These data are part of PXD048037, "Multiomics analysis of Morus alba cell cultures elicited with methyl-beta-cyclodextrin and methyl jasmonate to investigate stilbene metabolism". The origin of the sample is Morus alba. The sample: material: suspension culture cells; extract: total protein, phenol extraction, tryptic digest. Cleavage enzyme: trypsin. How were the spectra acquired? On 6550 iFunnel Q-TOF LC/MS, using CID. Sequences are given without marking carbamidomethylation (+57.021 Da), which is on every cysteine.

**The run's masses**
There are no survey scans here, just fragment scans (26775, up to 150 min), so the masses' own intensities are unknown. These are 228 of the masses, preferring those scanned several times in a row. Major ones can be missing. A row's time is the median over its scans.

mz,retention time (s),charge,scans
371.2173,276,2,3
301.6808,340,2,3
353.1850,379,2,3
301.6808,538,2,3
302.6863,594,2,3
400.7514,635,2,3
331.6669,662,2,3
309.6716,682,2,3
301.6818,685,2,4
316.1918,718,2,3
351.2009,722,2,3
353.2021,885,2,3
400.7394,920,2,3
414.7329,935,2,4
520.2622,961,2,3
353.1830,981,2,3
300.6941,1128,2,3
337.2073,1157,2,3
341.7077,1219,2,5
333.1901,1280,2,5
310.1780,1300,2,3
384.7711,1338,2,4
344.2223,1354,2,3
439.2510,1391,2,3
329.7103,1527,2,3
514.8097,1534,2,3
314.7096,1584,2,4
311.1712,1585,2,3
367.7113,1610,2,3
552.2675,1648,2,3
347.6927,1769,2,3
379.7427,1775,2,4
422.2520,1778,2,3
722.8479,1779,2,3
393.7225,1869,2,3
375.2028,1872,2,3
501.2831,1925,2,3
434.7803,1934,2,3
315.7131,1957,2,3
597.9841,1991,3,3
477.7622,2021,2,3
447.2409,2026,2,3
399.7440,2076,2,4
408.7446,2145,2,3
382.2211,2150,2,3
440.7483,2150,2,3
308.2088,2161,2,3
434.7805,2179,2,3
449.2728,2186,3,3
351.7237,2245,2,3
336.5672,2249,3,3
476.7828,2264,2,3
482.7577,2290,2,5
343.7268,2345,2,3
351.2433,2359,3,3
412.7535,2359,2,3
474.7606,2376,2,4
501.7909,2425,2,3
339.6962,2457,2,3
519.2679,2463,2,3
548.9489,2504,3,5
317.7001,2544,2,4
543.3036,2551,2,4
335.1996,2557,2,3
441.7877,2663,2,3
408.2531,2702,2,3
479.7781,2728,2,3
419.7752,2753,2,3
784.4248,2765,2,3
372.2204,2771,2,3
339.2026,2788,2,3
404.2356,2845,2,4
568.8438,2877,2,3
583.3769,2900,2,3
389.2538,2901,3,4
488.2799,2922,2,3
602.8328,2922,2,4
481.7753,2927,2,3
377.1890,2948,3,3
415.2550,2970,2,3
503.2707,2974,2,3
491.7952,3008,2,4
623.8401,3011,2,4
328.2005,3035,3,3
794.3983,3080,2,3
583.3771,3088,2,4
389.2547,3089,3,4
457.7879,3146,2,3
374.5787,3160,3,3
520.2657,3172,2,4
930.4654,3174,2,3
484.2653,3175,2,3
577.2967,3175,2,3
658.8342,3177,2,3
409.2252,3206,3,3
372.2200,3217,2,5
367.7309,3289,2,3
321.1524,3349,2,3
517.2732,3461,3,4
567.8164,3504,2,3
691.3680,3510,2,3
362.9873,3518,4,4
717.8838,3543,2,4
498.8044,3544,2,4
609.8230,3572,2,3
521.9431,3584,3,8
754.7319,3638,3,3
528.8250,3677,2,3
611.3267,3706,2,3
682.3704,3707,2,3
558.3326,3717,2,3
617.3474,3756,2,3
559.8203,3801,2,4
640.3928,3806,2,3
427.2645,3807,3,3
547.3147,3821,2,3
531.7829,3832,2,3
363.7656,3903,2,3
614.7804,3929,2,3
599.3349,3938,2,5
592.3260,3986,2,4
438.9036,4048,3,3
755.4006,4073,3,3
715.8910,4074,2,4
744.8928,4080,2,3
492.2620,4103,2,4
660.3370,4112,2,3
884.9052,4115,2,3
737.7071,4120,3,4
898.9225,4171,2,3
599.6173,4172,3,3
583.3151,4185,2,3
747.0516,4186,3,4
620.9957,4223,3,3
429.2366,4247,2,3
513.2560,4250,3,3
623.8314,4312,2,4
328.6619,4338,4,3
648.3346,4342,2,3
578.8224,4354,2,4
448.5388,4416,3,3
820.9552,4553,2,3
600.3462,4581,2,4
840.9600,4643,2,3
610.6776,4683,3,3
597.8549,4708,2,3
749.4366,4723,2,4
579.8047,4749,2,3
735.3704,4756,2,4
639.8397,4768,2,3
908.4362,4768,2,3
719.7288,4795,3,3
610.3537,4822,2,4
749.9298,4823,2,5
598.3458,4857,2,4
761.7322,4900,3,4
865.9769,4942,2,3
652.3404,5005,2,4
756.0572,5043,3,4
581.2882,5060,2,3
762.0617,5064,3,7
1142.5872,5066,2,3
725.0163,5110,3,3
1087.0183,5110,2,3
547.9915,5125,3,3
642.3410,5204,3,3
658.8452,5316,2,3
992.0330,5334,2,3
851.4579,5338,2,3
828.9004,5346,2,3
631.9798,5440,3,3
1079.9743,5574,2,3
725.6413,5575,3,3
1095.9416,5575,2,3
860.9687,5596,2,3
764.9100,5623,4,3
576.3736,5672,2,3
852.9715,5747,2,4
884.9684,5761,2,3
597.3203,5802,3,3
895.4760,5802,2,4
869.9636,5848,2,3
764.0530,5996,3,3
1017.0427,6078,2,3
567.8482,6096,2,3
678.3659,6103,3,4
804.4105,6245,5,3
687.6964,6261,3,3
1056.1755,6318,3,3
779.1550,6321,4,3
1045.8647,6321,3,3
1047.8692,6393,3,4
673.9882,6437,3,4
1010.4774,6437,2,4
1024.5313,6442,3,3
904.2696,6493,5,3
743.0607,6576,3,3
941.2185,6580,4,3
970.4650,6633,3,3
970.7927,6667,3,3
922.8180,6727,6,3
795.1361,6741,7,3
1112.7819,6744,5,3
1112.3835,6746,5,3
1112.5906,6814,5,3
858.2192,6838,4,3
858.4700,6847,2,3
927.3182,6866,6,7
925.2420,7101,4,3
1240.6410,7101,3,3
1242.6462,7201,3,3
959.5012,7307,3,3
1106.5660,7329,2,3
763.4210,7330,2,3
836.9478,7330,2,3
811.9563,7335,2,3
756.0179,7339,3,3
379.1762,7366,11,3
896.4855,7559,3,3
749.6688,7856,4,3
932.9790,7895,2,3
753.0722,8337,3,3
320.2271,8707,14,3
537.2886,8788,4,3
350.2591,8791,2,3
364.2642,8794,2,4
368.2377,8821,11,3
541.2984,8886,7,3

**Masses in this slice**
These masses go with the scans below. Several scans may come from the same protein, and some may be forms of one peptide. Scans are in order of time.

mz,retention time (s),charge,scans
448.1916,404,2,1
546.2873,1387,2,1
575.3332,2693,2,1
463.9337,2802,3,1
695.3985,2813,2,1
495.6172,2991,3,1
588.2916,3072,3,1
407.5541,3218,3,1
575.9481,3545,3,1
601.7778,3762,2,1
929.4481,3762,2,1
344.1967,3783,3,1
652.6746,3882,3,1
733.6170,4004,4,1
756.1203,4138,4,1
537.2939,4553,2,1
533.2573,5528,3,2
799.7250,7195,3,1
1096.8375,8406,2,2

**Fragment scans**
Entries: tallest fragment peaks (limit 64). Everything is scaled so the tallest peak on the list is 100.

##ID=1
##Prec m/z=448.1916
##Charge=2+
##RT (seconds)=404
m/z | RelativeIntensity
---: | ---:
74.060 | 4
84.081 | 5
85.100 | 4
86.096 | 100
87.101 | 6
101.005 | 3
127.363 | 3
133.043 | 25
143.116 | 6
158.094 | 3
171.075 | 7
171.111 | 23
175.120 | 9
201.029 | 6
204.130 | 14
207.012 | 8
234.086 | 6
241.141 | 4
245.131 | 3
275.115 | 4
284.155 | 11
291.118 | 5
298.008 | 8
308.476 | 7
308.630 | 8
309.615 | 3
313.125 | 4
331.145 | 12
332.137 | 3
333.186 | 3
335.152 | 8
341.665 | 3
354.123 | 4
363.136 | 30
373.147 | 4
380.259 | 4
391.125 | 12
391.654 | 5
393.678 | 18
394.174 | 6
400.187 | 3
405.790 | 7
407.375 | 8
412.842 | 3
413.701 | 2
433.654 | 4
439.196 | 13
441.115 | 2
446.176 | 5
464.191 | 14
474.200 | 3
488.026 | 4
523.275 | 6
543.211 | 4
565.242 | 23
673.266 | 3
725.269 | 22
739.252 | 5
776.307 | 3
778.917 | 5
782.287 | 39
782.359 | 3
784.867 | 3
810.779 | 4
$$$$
Plausible peptides:
1. LGCTECR - near certain, 99%
Matched peaks: T immonium at 74.060; L/I immonium at 86.096; L/I immonium iso1 at 87.101; C(cam) immonium at 133.043; a(2) at 143.116; y(1)-NH3 at 158.094; b(2) at 171.111; y(1) at 175.120; b(3) at 331.145; y(2) at 335.152; y(5)++ at 363.136; y(6)++ at 391.654; y(3)-H2O at 446.176; y(3) at 464.191; y(4) at 565.242; y(5) at 725.269; y(6) at 782.287

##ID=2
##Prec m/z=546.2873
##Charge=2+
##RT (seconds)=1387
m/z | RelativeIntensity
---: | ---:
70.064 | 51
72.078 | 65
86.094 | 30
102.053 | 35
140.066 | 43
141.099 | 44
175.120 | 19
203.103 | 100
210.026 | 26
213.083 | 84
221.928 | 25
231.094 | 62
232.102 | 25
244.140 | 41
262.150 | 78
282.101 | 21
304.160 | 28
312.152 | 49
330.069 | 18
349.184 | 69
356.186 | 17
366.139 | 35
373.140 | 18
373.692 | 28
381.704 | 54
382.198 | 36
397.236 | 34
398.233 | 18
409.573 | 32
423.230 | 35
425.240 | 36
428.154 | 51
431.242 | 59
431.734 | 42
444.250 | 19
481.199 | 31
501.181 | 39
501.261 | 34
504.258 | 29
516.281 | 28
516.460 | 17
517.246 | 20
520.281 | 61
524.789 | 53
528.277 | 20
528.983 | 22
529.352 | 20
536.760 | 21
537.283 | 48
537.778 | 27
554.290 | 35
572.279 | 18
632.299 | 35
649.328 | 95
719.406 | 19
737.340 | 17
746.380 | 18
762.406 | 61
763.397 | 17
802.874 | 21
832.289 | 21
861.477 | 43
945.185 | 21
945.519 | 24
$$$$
Plausible peptides:
1. ETVLEK[+43.0058]SSR - very likely, 90%
Matched peaks: V immonium at 72.078; L/I immonium at 86.094; a(1) at 102.053; y(1) at 175.120; a(2) at 203.103; b(2)-H2O at 213.083; b(2) at 231.094; y(2)-H2O at 244.140; y(2) at 262.150; b(3)-H2O at 312.152; y(3) at 349.184; y(6)++ at 381.704; b(4)-H2O at 425.240; y(7)++ at 431.242; internal LEK[+43.0058]S at 501.261; y(4) at 520.281; precursor-H2O++ at 537.283; precursor-NH3++ at 537.778; b(5)-H2O at 554.290; y(5)-NH3 at 632.299; y(5) at 649.328; y(6) at 762.406; y(7) at 861.477

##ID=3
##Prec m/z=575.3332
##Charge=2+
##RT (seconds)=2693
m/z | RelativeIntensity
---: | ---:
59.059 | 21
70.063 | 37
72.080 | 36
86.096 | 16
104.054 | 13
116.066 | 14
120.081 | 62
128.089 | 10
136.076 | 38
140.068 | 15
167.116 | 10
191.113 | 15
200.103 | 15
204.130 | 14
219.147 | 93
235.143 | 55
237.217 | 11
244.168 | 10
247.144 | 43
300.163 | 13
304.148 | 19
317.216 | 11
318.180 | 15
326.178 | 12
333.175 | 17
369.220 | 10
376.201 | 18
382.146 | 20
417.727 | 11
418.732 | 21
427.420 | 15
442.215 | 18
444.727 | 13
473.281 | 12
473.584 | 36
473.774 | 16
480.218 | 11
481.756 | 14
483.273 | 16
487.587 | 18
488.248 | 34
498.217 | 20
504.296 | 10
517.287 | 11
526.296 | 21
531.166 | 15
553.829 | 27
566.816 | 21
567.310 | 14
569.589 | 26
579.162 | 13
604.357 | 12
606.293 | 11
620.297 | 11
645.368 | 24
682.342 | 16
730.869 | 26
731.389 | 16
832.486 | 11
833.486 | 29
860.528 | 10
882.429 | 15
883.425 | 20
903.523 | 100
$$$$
Plausible peptides:
1. VFAGK[+43.0058]VSTGLK - likely, 80%
2. VFAGKVSTGLK[+43.0058] - long shot, 5%
Localization is not certain.
Matched peaks for the first candidate: V immonium at 72.080; L/I immonium at 86.096; F immonium at 120.081; a(2) at 219.147; b(2) at 247.144; b(3)-H2O at 300.163; y(3) at 317.216; b(3) at 318.180; y(10)-NH3++ at 517.287; precursor-NH3++ at 566.816; y(6) at 604.357; b(6) at 645.368; y(8) at 832.486; y(9) at 903.523

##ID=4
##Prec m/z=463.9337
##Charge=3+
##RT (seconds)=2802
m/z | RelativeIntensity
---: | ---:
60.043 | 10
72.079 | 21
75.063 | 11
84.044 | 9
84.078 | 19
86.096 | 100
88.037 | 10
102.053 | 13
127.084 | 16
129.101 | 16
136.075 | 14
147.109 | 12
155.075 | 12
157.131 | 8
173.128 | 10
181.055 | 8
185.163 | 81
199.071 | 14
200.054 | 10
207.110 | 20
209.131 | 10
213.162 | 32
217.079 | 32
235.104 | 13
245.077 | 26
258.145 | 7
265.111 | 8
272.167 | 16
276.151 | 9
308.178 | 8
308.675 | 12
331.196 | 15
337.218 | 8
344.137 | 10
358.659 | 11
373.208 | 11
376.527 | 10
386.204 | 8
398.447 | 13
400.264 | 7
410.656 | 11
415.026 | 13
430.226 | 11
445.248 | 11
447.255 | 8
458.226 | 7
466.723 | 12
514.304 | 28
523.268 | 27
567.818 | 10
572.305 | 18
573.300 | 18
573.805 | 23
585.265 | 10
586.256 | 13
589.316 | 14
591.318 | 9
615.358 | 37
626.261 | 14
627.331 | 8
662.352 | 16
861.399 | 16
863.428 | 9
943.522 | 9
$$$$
Plausible peptides:
1. VIYASQLTAK[+43.0058]PR - toss-up, 40%
2. VIYASQITAK[+43.0058]PR - toss-up, 40%
Mass alone cannot separate the I and L versions.
Matched peaks for the first candidate: S immonium at 60.043; V immonium at 72.079; Q-NH3 immonium at 84.044; L/I immonium at 86.096; Y immonium at 136.075; a(2) at 185.163; b(2) at 213.162; y(2) at 272.167; y(5)++ at 308.178; internal SQLT at 430.226; b(4) at 447.255; y(4) at 514.304; y(10)++ at 589.316; y(5) at 615.358; b(6) at 662.352; y(8) at 943.522

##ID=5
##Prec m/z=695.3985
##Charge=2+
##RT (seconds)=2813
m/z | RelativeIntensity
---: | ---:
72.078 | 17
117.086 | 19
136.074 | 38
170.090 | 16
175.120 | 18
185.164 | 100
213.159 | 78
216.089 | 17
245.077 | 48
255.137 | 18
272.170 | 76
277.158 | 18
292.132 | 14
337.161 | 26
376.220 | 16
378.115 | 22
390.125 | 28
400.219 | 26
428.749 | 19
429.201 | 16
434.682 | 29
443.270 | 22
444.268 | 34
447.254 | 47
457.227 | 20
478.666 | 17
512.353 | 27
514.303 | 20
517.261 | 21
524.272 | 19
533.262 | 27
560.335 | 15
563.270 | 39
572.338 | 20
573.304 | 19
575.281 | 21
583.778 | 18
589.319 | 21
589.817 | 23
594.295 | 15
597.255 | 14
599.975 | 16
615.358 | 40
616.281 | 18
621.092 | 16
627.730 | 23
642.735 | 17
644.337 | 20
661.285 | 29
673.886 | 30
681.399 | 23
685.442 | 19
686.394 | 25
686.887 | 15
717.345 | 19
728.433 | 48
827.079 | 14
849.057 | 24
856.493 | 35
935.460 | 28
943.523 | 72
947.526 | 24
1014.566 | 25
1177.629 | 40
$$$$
Plausible peptides:
1. VIYASQLTAK[+43.0058]PR - toss-up, 45%
2. VIYASQITAK[+43.0058]PR - toss-up, 45%
Mass alone cannot separate the I and L versions.
Matched peaks for the first candidate: V immonium at 72.078; Y immonium at 136.074; y(1) at 175.120; a(2) at 185.164; b(2) at 213.159; y(2) at 272.170; b(3) at 376.220; internal ASQL at 400.219; y(7)++ at 428.749; y(3) at 443.270; b(4) at 447.254; y(4) at 514.303; y(10)++ at 589.319; y(10)++ iso1 at 589.817; y(5) at 615.358; b(6)-H2O at 644.337; precursor-H2O++ at 686.394; precursor-NH3++ at 686.887; y(6) at 728.433; y(7) at 856.493; y(8) at 943.523; b(9) at 947.526; y(9) at 1014.566; y(10) at 1177.629

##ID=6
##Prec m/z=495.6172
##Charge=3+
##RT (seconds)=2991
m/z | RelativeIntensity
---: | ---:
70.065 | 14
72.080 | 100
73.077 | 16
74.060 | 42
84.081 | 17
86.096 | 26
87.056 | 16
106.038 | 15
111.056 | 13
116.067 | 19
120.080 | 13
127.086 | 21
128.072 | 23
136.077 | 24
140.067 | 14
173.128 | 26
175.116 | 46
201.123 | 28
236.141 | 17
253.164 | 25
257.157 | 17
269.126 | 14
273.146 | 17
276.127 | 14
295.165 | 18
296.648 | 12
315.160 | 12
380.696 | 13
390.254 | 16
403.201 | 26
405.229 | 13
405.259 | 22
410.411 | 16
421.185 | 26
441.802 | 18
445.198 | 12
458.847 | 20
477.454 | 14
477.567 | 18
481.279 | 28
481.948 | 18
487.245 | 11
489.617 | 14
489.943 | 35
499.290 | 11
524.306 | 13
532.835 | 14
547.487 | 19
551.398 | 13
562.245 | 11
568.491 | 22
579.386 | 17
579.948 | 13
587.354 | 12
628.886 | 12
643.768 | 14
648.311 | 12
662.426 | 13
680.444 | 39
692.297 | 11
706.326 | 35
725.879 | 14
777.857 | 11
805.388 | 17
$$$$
Plausible peptides:
1. IRPVLTVNK[+43.0058]MDR - toss-up, 40%
Matched peaks: P immonium at 70.065; V immonium at 72.080; T immonium at 74.060; L/I immonium at 86.096; N immonium at 87.056; b(2)-NH3++ at 127.086; y(1) at 175.116; b(2)-NH3 at 253.164; y(4)++ at 296.648; b(7)++ at 390.254; y(6)++ at 403.201; y(3) at 421.185; precursor-H2O+++ at 489.617; precursor-NH3+++ at 489.943; b(9)++ at 532.835; b(6)-H2O at 662.426; b(6) at 680.444; y(5) at 706.326; y(6) at 805.388

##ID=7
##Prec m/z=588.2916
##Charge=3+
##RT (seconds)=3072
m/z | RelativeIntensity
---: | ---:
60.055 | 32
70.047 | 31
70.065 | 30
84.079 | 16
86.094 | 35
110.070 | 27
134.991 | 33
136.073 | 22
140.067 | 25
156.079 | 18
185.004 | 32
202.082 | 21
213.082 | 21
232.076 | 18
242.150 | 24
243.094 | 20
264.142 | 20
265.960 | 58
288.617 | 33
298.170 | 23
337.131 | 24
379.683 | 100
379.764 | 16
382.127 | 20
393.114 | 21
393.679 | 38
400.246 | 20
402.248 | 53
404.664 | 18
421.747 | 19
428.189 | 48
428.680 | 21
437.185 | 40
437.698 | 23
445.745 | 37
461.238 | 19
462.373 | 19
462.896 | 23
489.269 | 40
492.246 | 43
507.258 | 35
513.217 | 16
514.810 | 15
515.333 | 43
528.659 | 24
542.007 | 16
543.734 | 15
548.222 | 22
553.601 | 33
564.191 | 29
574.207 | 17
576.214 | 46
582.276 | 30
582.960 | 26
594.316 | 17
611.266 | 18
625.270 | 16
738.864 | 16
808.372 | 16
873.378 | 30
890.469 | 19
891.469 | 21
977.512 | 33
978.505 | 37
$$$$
Plausible peptides:
1. DEHGHPLSPDYIGGLR - very likely, 90%
Matched peaks: P immonium at 70.065; L/I immonium at 86.094; H immonium at 110.070; Y immonium at 136.073; b(7)++ at 393.679; y(4) at 402.248; b(8)-H2O++ at 428.189; y(8)++ at 445.745; y(5) at 515.333; a(5) at 548.222; b(5) at 576.214; precursor-H2O+++ at 582.276; y(11)++ at 594.316; b(8) at 873.378; y(8) at 890.469; y(8) iso1 at 891.469; y(9) at 977.512

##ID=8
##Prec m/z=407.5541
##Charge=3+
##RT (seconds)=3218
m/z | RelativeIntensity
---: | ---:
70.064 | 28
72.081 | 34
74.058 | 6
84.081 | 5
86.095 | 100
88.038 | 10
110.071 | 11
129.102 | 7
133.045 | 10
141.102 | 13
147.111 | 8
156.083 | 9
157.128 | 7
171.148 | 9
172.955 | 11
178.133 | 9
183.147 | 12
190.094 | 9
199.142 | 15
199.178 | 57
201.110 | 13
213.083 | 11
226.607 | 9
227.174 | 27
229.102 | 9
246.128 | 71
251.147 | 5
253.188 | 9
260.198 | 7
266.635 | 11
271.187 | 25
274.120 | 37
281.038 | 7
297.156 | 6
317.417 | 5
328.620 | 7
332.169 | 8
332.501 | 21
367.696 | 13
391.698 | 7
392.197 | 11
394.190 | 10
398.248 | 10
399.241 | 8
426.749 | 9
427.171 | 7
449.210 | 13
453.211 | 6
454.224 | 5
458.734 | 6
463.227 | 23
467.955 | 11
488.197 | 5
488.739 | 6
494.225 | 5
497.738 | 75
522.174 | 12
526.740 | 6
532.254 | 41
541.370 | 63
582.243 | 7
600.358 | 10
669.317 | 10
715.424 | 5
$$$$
Plausible peptides:
1. LLPDLHPMER - near certain, 99%
Matched peaks: P immonium at 70.064; L/I immonium at 86.095; D immonium at 88.038; H immonium at 110.071; a(2) at 199.178; b(2) at 227.174; y(4)++ at 266.635; y(6)++ at 391.698; y(7)++ at 449.210; internal PDLH at 463.227; y(8)-H2O++ at 488.739; y(8)++ at 497.738; y(4) at 532.254; y(5) at 669.317

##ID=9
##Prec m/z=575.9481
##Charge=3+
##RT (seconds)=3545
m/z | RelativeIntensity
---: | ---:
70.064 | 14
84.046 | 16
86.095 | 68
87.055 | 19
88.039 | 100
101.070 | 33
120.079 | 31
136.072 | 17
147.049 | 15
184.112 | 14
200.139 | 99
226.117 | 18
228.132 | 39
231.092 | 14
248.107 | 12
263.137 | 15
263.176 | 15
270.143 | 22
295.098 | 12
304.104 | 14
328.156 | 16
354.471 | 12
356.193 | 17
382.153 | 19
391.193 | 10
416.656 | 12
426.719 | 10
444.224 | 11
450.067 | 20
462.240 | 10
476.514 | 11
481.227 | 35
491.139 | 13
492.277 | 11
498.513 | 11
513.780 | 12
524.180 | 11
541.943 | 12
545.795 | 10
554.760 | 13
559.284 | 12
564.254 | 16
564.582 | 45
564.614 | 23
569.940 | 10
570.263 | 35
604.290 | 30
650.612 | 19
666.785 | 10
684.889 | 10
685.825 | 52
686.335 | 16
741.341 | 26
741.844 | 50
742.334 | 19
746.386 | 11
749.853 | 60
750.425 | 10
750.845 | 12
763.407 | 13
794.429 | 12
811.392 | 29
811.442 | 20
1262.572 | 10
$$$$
Plausible peptides:
1. NLQYVFHEETFGNK - very likely, 90%
Matched peaks: E-H2O immonium at 84.046; L/I immonium at 86.095; a(1) at 87.055; Q immonium at 101.070; F immonium at 120.079; a(2) at 200.139; b(2) at 228.132; b(3) at 356.193; y(8)++ at 481.227; y(9)++ at 554.760; precursor-H2O+++ at 569.940; precursor-NH3+++ at 570.263; y(10)++ at 604.290; y(11)++ at 685.825; y(12)-NH3++ at 741.341; y(12)++ at 749.853

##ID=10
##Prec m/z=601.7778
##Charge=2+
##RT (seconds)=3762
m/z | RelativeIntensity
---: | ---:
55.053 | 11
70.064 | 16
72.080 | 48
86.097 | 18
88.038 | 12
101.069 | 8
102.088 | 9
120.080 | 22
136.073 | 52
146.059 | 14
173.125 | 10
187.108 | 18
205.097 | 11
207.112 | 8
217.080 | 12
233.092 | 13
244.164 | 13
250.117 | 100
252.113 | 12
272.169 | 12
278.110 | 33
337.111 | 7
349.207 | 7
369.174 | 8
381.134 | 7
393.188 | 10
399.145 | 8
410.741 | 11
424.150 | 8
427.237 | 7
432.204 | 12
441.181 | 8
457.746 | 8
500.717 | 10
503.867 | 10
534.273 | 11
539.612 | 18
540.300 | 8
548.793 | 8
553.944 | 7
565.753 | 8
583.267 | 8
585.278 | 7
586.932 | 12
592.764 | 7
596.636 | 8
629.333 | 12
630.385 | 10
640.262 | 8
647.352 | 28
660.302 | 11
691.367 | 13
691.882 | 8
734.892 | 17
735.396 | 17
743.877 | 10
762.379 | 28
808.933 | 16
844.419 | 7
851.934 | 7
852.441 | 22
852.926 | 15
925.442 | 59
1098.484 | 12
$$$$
Plausible peptides:
1. NYYDIDFPR - near certain, 99%
Matched peaks: P immonium at 70.064; L/I immonium at 86.097; D immonium at 88.038; F immonium at 120.080; Y immonium at 136.073; a(2) at 250.117; y(2) at 272.169; b(2) at 278.110; b(3)-NH3 at 424.150; b(3) at 441.181; y(4) at 534.273; precursor-H2O++ at 592.764; y(5)-H2O at 629.333; y(5) at 647.352; y(6) at 762.379; y(7) at 925.442

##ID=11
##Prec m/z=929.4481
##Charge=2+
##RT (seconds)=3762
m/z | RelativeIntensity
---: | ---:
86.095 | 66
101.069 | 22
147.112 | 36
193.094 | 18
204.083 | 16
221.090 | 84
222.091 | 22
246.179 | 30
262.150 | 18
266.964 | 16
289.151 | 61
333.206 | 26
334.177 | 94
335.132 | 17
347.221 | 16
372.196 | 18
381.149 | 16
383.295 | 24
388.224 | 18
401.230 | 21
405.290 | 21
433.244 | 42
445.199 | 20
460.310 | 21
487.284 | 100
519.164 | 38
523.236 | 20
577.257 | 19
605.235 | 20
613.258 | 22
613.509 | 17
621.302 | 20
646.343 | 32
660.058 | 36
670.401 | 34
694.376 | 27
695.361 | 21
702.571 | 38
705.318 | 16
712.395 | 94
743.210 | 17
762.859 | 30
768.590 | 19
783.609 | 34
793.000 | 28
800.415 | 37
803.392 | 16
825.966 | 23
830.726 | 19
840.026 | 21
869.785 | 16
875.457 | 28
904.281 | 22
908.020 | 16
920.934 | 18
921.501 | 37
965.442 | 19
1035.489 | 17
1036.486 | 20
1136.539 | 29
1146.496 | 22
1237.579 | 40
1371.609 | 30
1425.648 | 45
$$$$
Plausible peptides:
1. GYIVGMTTCYPQPGSVK - near certain, 99%
Matched peaks: L/I immonium at 86.095; Q immonium at 101.069; y(1) at 147.112; a(2) at 193.094; b(2) at 221.090; b(2) iso1 at 222.091; y(2) at 246.179; y(3) at 333.206; b(3) at 334.177; b(4) at 433.244; y(5) at 487.284; b(6) at 621.302; y(7)-H2O at 694.376; y(7)-NH3 at 695.361; y(7) at 712.395; y(14)++ at 762.859; y(8) at 875.457; precursor-NH3++ at 920.934; y(9) at 1035.489; y(9) iso1 at 1036.486; y(10) at 1136.539; b(10) at 1146.496; y(11) at 1237.579; b(12) at 1371.609; y(13) at 1425.648

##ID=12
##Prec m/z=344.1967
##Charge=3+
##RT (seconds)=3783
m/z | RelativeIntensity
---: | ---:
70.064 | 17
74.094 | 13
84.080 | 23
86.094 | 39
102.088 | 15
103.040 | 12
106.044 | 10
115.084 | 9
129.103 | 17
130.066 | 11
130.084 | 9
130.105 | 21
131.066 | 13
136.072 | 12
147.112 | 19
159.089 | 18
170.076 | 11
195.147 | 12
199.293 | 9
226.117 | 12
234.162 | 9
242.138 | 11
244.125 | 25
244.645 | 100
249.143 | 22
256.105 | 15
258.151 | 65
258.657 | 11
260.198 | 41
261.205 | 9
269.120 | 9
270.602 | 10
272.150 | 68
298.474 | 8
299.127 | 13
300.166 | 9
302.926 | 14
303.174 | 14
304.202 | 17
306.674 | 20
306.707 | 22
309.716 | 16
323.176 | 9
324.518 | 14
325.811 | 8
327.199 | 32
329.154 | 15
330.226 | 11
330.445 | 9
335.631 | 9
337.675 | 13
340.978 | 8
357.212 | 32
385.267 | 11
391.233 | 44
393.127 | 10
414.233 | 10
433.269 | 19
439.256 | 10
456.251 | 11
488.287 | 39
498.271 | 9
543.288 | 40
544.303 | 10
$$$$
Plausible peptides:
1. DKLWPMLK - near certain, 99%
Matched peaks: P immonium at 70.064; K-NH3 immonium at 84.080; L/I immonium at 86.094; y(1)-H2O at 129.103; y(1)-NH3 at 130.084; y(1) at 147.112; W immonium at 159.089; b(2)-H2O at 226.117; b(2) at 244.125; y(4)++ at 244.645; y(2) at 260.198; b(4)++ at 272.150; internal LW at 300.166; b(3) at 357.212; y(3) at 391.233; y(4) at 488.287; b(4) at 543.288

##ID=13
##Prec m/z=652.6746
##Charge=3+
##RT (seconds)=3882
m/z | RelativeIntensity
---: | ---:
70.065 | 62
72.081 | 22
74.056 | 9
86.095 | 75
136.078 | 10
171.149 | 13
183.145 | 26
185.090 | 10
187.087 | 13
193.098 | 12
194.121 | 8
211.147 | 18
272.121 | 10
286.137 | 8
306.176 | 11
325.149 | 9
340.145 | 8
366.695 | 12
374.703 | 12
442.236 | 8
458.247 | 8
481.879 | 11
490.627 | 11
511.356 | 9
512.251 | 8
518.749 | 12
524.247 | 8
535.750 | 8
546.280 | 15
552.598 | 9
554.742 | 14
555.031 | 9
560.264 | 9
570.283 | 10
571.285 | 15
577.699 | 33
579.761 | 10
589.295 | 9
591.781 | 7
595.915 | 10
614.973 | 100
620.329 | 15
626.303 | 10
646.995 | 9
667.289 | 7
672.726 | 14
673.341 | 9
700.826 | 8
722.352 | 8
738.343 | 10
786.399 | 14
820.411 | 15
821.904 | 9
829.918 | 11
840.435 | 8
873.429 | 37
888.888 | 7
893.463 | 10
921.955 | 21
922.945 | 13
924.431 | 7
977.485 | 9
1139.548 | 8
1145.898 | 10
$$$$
Plausible peptides:
1. IPSSGYIVYGVAHQHTGGL - very likely, 85%
Matched peaks: P immonium at 70.065; V immonium at 72.081; L/I immonium at 86.095; Y immonium at 136.078; b(2) at 211.147; b(5) at 442.236; y(11)++ at 570.283; y(18)+++ at 614.973; precursor-NH3+++ at 646.995; y(15)++ at 786.399; y(8) at 820.411; y(16)++ at 829.918; y(17)++ at 873.429; y(18)++ at 921.955; y(11) at 1139.548

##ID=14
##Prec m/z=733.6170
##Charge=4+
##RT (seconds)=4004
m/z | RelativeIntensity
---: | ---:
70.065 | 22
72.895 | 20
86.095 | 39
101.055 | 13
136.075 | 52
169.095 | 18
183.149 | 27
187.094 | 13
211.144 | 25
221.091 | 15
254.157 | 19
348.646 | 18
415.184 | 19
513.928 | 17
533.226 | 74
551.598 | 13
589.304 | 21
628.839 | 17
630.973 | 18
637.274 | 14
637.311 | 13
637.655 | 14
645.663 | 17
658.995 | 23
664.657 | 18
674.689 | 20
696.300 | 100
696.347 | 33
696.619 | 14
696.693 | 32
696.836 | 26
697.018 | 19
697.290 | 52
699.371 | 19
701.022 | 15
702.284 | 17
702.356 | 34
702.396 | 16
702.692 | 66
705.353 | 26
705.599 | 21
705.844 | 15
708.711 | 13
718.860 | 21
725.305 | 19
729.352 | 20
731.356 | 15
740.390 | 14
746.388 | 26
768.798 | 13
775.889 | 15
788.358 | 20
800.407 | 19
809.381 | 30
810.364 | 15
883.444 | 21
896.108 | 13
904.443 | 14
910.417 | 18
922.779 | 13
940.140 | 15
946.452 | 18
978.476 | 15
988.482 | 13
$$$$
Plausible peptides:
1. IPAGGYVVYGVAHQHTGGIGSTLYGEDGR - very likely, 90%
Matched peaks: P immonium at 70.065; L/I immonium at 86.095; Y immonium at 136.075; a(2) at 183.149; b(2) at 211.144; y(6)++ at 348.646; y(5) at 533.226; b(20)+++ at 645.663; b(21)+++ at 674.689; y(6) at 696.300; precursor-NH3++++ at 729.352; b(24)+++ at 800.407; y(7) at 809.381; y(8) at 910.417; y(28)+++ at 940.140

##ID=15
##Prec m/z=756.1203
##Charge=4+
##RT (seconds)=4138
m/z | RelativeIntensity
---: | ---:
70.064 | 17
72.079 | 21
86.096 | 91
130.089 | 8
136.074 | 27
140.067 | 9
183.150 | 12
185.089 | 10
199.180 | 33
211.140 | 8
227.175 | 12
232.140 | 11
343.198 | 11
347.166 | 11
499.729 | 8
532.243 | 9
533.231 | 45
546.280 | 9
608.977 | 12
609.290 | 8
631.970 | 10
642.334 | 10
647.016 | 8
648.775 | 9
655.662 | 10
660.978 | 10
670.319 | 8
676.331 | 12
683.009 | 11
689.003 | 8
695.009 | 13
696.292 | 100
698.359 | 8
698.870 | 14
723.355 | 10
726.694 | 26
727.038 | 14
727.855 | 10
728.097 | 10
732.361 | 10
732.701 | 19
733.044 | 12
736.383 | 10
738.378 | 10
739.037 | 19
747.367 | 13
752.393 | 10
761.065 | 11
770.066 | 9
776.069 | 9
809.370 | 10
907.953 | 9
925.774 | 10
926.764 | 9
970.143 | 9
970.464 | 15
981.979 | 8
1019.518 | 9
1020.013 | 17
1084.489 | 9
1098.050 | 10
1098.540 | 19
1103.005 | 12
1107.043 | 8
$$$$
Relative to scan 13, the neutral mass is about 1065.45 Da heavier. Shared peaks include that scan's b(2). Shifted by that mass, divided by the ion's charge: scan 13's y(11)++ to 1103.005 (y(21)++ here), y(18)+++ to 970.143 (y(28)+++ here).
Plausible peptides:
1. IPSSGYIVYGVAHQHTGGLSSTLYGEDGR - very likely, 90%
Matched peaks: P immonium at 70.064; V immonium at 72.079; L/I immonium at 86.096; Y immonium at 136.074; a(2) at 183.150; b(2) at 211.140; y(2) at 232.140; y(3) at 347.166; y(5) at 533.231; b(18)+++ at 608.977; y(6) at 696.292; y(28)++++ at 727.855; b(22)+++ at 738.378; b(23)+++ at 776.069; y(7) at 809.370; y(28)+++ at 970.143; b(10)-H2O at 1019.518; y(10) at 1084.489; b(22)-H2O++ at 1098.050; b(22)-NH3++ at 1098.540; y(21)++ at 1103.005; b(22)++ at 1107.043

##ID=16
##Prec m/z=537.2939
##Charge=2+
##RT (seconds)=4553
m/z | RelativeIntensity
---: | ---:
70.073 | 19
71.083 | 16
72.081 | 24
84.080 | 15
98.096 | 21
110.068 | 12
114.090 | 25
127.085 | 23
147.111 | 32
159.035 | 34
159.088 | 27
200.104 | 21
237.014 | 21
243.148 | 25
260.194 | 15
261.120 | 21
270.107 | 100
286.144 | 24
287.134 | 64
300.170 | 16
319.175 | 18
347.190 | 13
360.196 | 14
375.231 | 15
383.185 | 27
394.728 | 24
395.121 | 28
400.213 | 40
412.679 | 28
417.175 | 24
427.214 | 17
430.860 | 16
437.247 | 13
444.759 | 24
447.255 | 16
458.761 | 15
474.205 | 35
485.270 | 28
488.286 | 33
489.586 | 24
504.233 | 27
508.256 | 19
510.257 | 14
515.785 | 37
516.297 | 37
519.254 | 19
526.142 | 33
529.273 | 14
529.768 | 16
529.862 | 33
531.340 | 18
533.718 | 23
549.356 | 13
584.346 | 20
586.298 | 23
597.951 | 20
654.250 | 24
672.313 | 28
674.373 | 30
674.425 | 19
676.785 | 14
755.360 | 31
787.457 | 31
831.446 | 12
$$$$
Compared with scan 12, the neutral mass is about 43.00 Da heavier. Recurring here: scan 12's y(1), y(2) and y(4). Moved by the same mass: scan 12's b(2) to 287.134, b(3) to 400.213, b(4) to 586.298.
Plausible peptides:
1. DK[+43.0058]LWPMLK - likely, 80%
2. [+43.0058]-DKLWPMLK - long shot, 10%
Localization is not certain.
Matched peaks for the first candidate: K-NH3 immonium at 84.080; y(1) at 147.111; W immonium at 159.088; y(2) at 260.194; b(2)-NH3 at 270.107; b(2) at 287.134; b(3)-NH3 at 383.185; b(3) at 400.213; y(4) at 488.286; b(4) at 586.298; y(5) at 674.373; y(6) at 787.457

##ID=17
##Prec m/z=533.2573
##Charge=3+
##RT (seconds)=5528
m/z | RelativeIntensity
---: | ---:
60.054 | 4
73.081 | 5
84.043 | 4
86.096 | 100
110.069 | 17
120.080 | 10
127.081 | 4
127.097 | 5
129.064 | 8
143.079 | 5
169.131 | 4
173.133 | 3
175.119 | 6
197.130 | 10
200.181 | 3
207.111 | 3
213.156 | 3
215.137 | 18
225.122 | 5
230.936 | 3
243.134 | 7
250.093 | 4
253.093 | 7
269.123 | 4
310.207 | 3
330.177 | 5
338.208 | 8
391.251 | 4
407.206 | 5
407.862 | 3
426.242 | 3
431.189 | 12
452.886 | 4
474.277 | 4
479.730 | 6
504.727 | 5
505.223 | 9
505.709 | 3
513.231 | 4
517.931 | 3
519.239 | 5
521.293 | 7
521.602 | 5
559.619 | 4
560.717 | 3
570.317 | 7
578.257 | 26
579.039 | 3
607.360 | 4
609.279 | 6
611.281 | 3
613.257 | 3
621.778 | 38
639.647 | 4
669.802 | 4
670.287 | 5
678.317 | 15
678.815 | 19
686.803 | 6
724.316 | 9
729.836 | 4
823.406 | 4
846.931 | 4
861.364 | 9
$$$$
Plausible peptides:
1. ELLSFFHDMATMR - near certain, 99%
Matched peaks: L/I immonium at 86.096; H immonium at 110.069; F immonium at 120.080; y(1) at 175.119; a(2) at 215.137; b(2)-H2O at 225.122; b(2) at 243.134; internal HD at 253.093; b(3)-H2O at 338.208; y(3) at 407.206; y(7)++ at 431.189; y(8)++ at 504.727; y(9)++ at 578.257; y(5) at 609.279; y(10)-NH3++ at 613.257; y(10)++ at 621.778; y(11)-NH3++ at 669.802; y(11)++ at 678.317; y(11)++ iso1 at 678.815; y(6) at 724.316; y(7) at 861.364

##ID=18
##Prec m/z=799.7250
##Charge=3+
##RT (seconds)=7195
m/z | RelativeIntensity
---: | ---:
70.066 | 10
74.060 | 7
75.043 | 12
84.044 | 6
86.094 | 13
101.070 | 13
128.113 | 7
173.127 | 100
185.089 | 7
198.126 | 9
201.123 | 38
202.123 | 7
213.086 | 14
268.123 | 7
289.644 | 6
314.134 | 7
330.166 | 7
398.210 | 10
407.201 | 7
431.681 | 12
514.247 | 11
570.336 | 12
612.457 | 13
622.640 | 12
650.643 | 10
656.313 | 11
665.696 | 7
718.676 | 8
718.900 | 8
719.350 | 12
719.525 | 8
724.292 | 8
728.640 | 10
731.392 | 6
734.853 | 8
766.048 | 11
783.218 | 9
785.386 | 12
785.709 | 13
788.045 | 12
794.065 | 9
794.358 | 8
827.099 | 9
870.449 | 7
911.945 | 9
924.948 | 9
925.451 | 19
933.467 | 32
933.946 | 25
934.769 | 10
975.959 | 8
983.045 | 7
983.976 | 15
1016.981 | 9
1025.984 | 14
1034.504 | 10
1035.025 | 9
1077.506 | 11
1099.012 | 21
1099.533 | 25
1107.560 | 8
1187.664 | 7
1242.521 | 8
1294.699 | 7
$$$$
Plausible peptides:
1. TVETTPK[+43.0058]ELLSFFHDMATMR - toss-up, 40%
Matched peaks: P immonium at 70.066; a(1) at 74.060; E-H2O immonium at 84.044; L/I immonium at 86.094; a(2) at 173.127; b(2) at 201.123; b(3) at 330.166; y(3) at 407.201; b(5)-H2O at 514.247; y(12)++ at 734.853; y(15)-NH3++ at 924.948; y(15)-NH3++ iso1 at 925.451; y(15)++ at 933.467; y(16)++ at 983.976; y(17)-NH3++ at 1025.984; y(17)++ at 1034.504; y(18)++ at 1099.012; y(10) at 1242.521

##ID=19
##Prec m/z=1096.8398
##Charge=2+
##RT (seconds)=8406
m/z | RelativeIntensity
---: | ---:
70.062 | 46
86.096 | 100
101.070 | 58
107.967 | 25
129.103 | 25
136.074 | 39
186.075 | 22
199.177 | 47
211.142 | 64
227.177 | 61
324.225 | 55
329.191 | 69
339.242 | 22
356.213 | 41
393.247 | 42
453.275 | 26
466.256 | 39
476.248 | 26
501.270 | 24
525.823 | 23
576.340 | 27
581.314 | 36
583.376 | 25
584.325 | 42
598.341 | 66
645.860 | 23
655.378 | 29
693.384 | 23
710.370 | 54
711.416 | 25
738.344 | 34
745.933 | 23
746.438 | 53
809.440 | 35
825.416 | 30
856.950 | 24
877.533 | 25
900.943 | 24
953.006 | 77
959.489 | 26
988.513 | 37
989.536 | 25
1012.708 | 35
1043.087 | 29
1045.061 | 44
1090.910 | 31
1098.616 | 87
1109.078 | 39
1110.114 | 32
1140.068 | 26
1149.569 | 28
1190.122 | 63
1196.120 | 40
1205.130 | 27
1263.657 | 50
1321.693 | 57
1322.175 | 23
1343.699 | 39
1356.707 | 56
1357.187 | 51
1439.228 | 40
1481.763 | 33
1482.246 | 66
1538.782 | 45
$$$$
Plausible peptides: not identified
Several fragments fit a peptide of similar m/z: LLEPIKEQFPIISYADFYQLAGVVAVEVTGGPEVPFHPGR/4 at m/z 1096.59, with b(2) at 227.177; y(3) at 329.191; y(4) at 466.256; y(6) at 710.370; y(7) at 809.440; b(9) at 1098.616

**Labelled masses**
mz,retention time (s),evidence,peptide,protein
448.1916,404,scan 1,LGCTECR,Stress up-regulated Nod 19 protein (W9RZ49)
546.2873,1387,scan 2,ETVLEK[+43.0058]SSR,Elongation factor 2 (W9R0F3)
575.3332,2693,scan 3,VFAGK[+43.0058]VSTGLK (site uncertain),Elongation factor 2 (W9R0F3)
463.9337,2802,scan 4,VIYASQLTAK[+43.0058]PR (only a guess),"Elongation factor 2 (W9R0F3), if the peptide is right"
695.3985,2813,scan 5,VIYASQLTAK[+43.0058]PR (I or L uncertain),Elongation factor 2 (W9R0F3)
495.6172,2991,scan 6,IRPVLTVNK[+43.0058]MDR (only a guess),"Elongation factor 2 (W9R0F3), if the peptide is right"
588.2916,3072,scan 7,DEHGHPLSPDYIGGLR,Stress up-regulated Nod 19 protein (W9RZ49)
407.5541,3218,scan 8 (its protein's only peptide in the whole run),LLPDLHPMER,Mitochondrial import inner membrane translocase subunit TIM50 (W9QMZ2) (rests on one peptide)
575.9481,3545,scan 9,NLQYVFHEETFGNK,Glutathione S-transferase (W9RBX4)
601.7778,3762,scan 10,NYYDIDFPR,Stress up-regulated Nod 19 protein (W9RZ49)
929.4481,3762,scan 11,GYIVGMTTCYPQPGSVK,Stress up-regulated Nod 19 protein (W9RZ49)
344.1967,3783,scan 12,DKLWPMLK,Elongation factor 2 (W9R0F3)
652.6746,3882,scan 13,IPSSGYIVYGVAHQHTGGL,Stress up-regulated Nod 19 protein (W9RZ49)
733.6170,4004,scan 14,IPAGGYVVYGVAHQHTGGIGSTLYGEDGR,a variant or close relative of Stress up-regulated Nod 19 protein (W9RZ49)
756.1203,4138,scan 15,IPSSGYIVYGVAHQHTGGLSSTLYGEDGR,Stress up-regulated Nod 19 protein (W9RZ49)
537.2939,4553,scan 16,DK[+43.0058]LWPMLK (site uncertain),Elongation factor 2 (W9R0F3)
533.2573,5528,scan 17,ELLSFFHDMATMR,Pyruvate dehydrogenase E1 component subunit alpha-1 (W9SMJ1)
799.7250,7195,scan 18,TVETTPK[+43.0058]ELLSFFHDMATMR (only a guess),"Pyruvate dehydrogenase E1 component subunit alpha-1 (W9SMJ1), if the peptide is right"
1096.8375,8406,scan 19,no label,-

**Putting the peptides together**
- Scans 1, 7, 10, 11, 13, 14 and 15: 7 peptides of Stress up-regulated Nod 19 protein (L484_011611, W9RZ49, Morus notabilis) or of its close relatives.
- Scans 2, 3, 5, 12 and 16: 4 peptides of Elongation factor 2 (L484_016271, W9R0F3, Morus notabilis). These scans cover residues 330-337, 436-446, 604-612 and 751-762 of its 881 residues. Scans 4 and 6 may belong here too.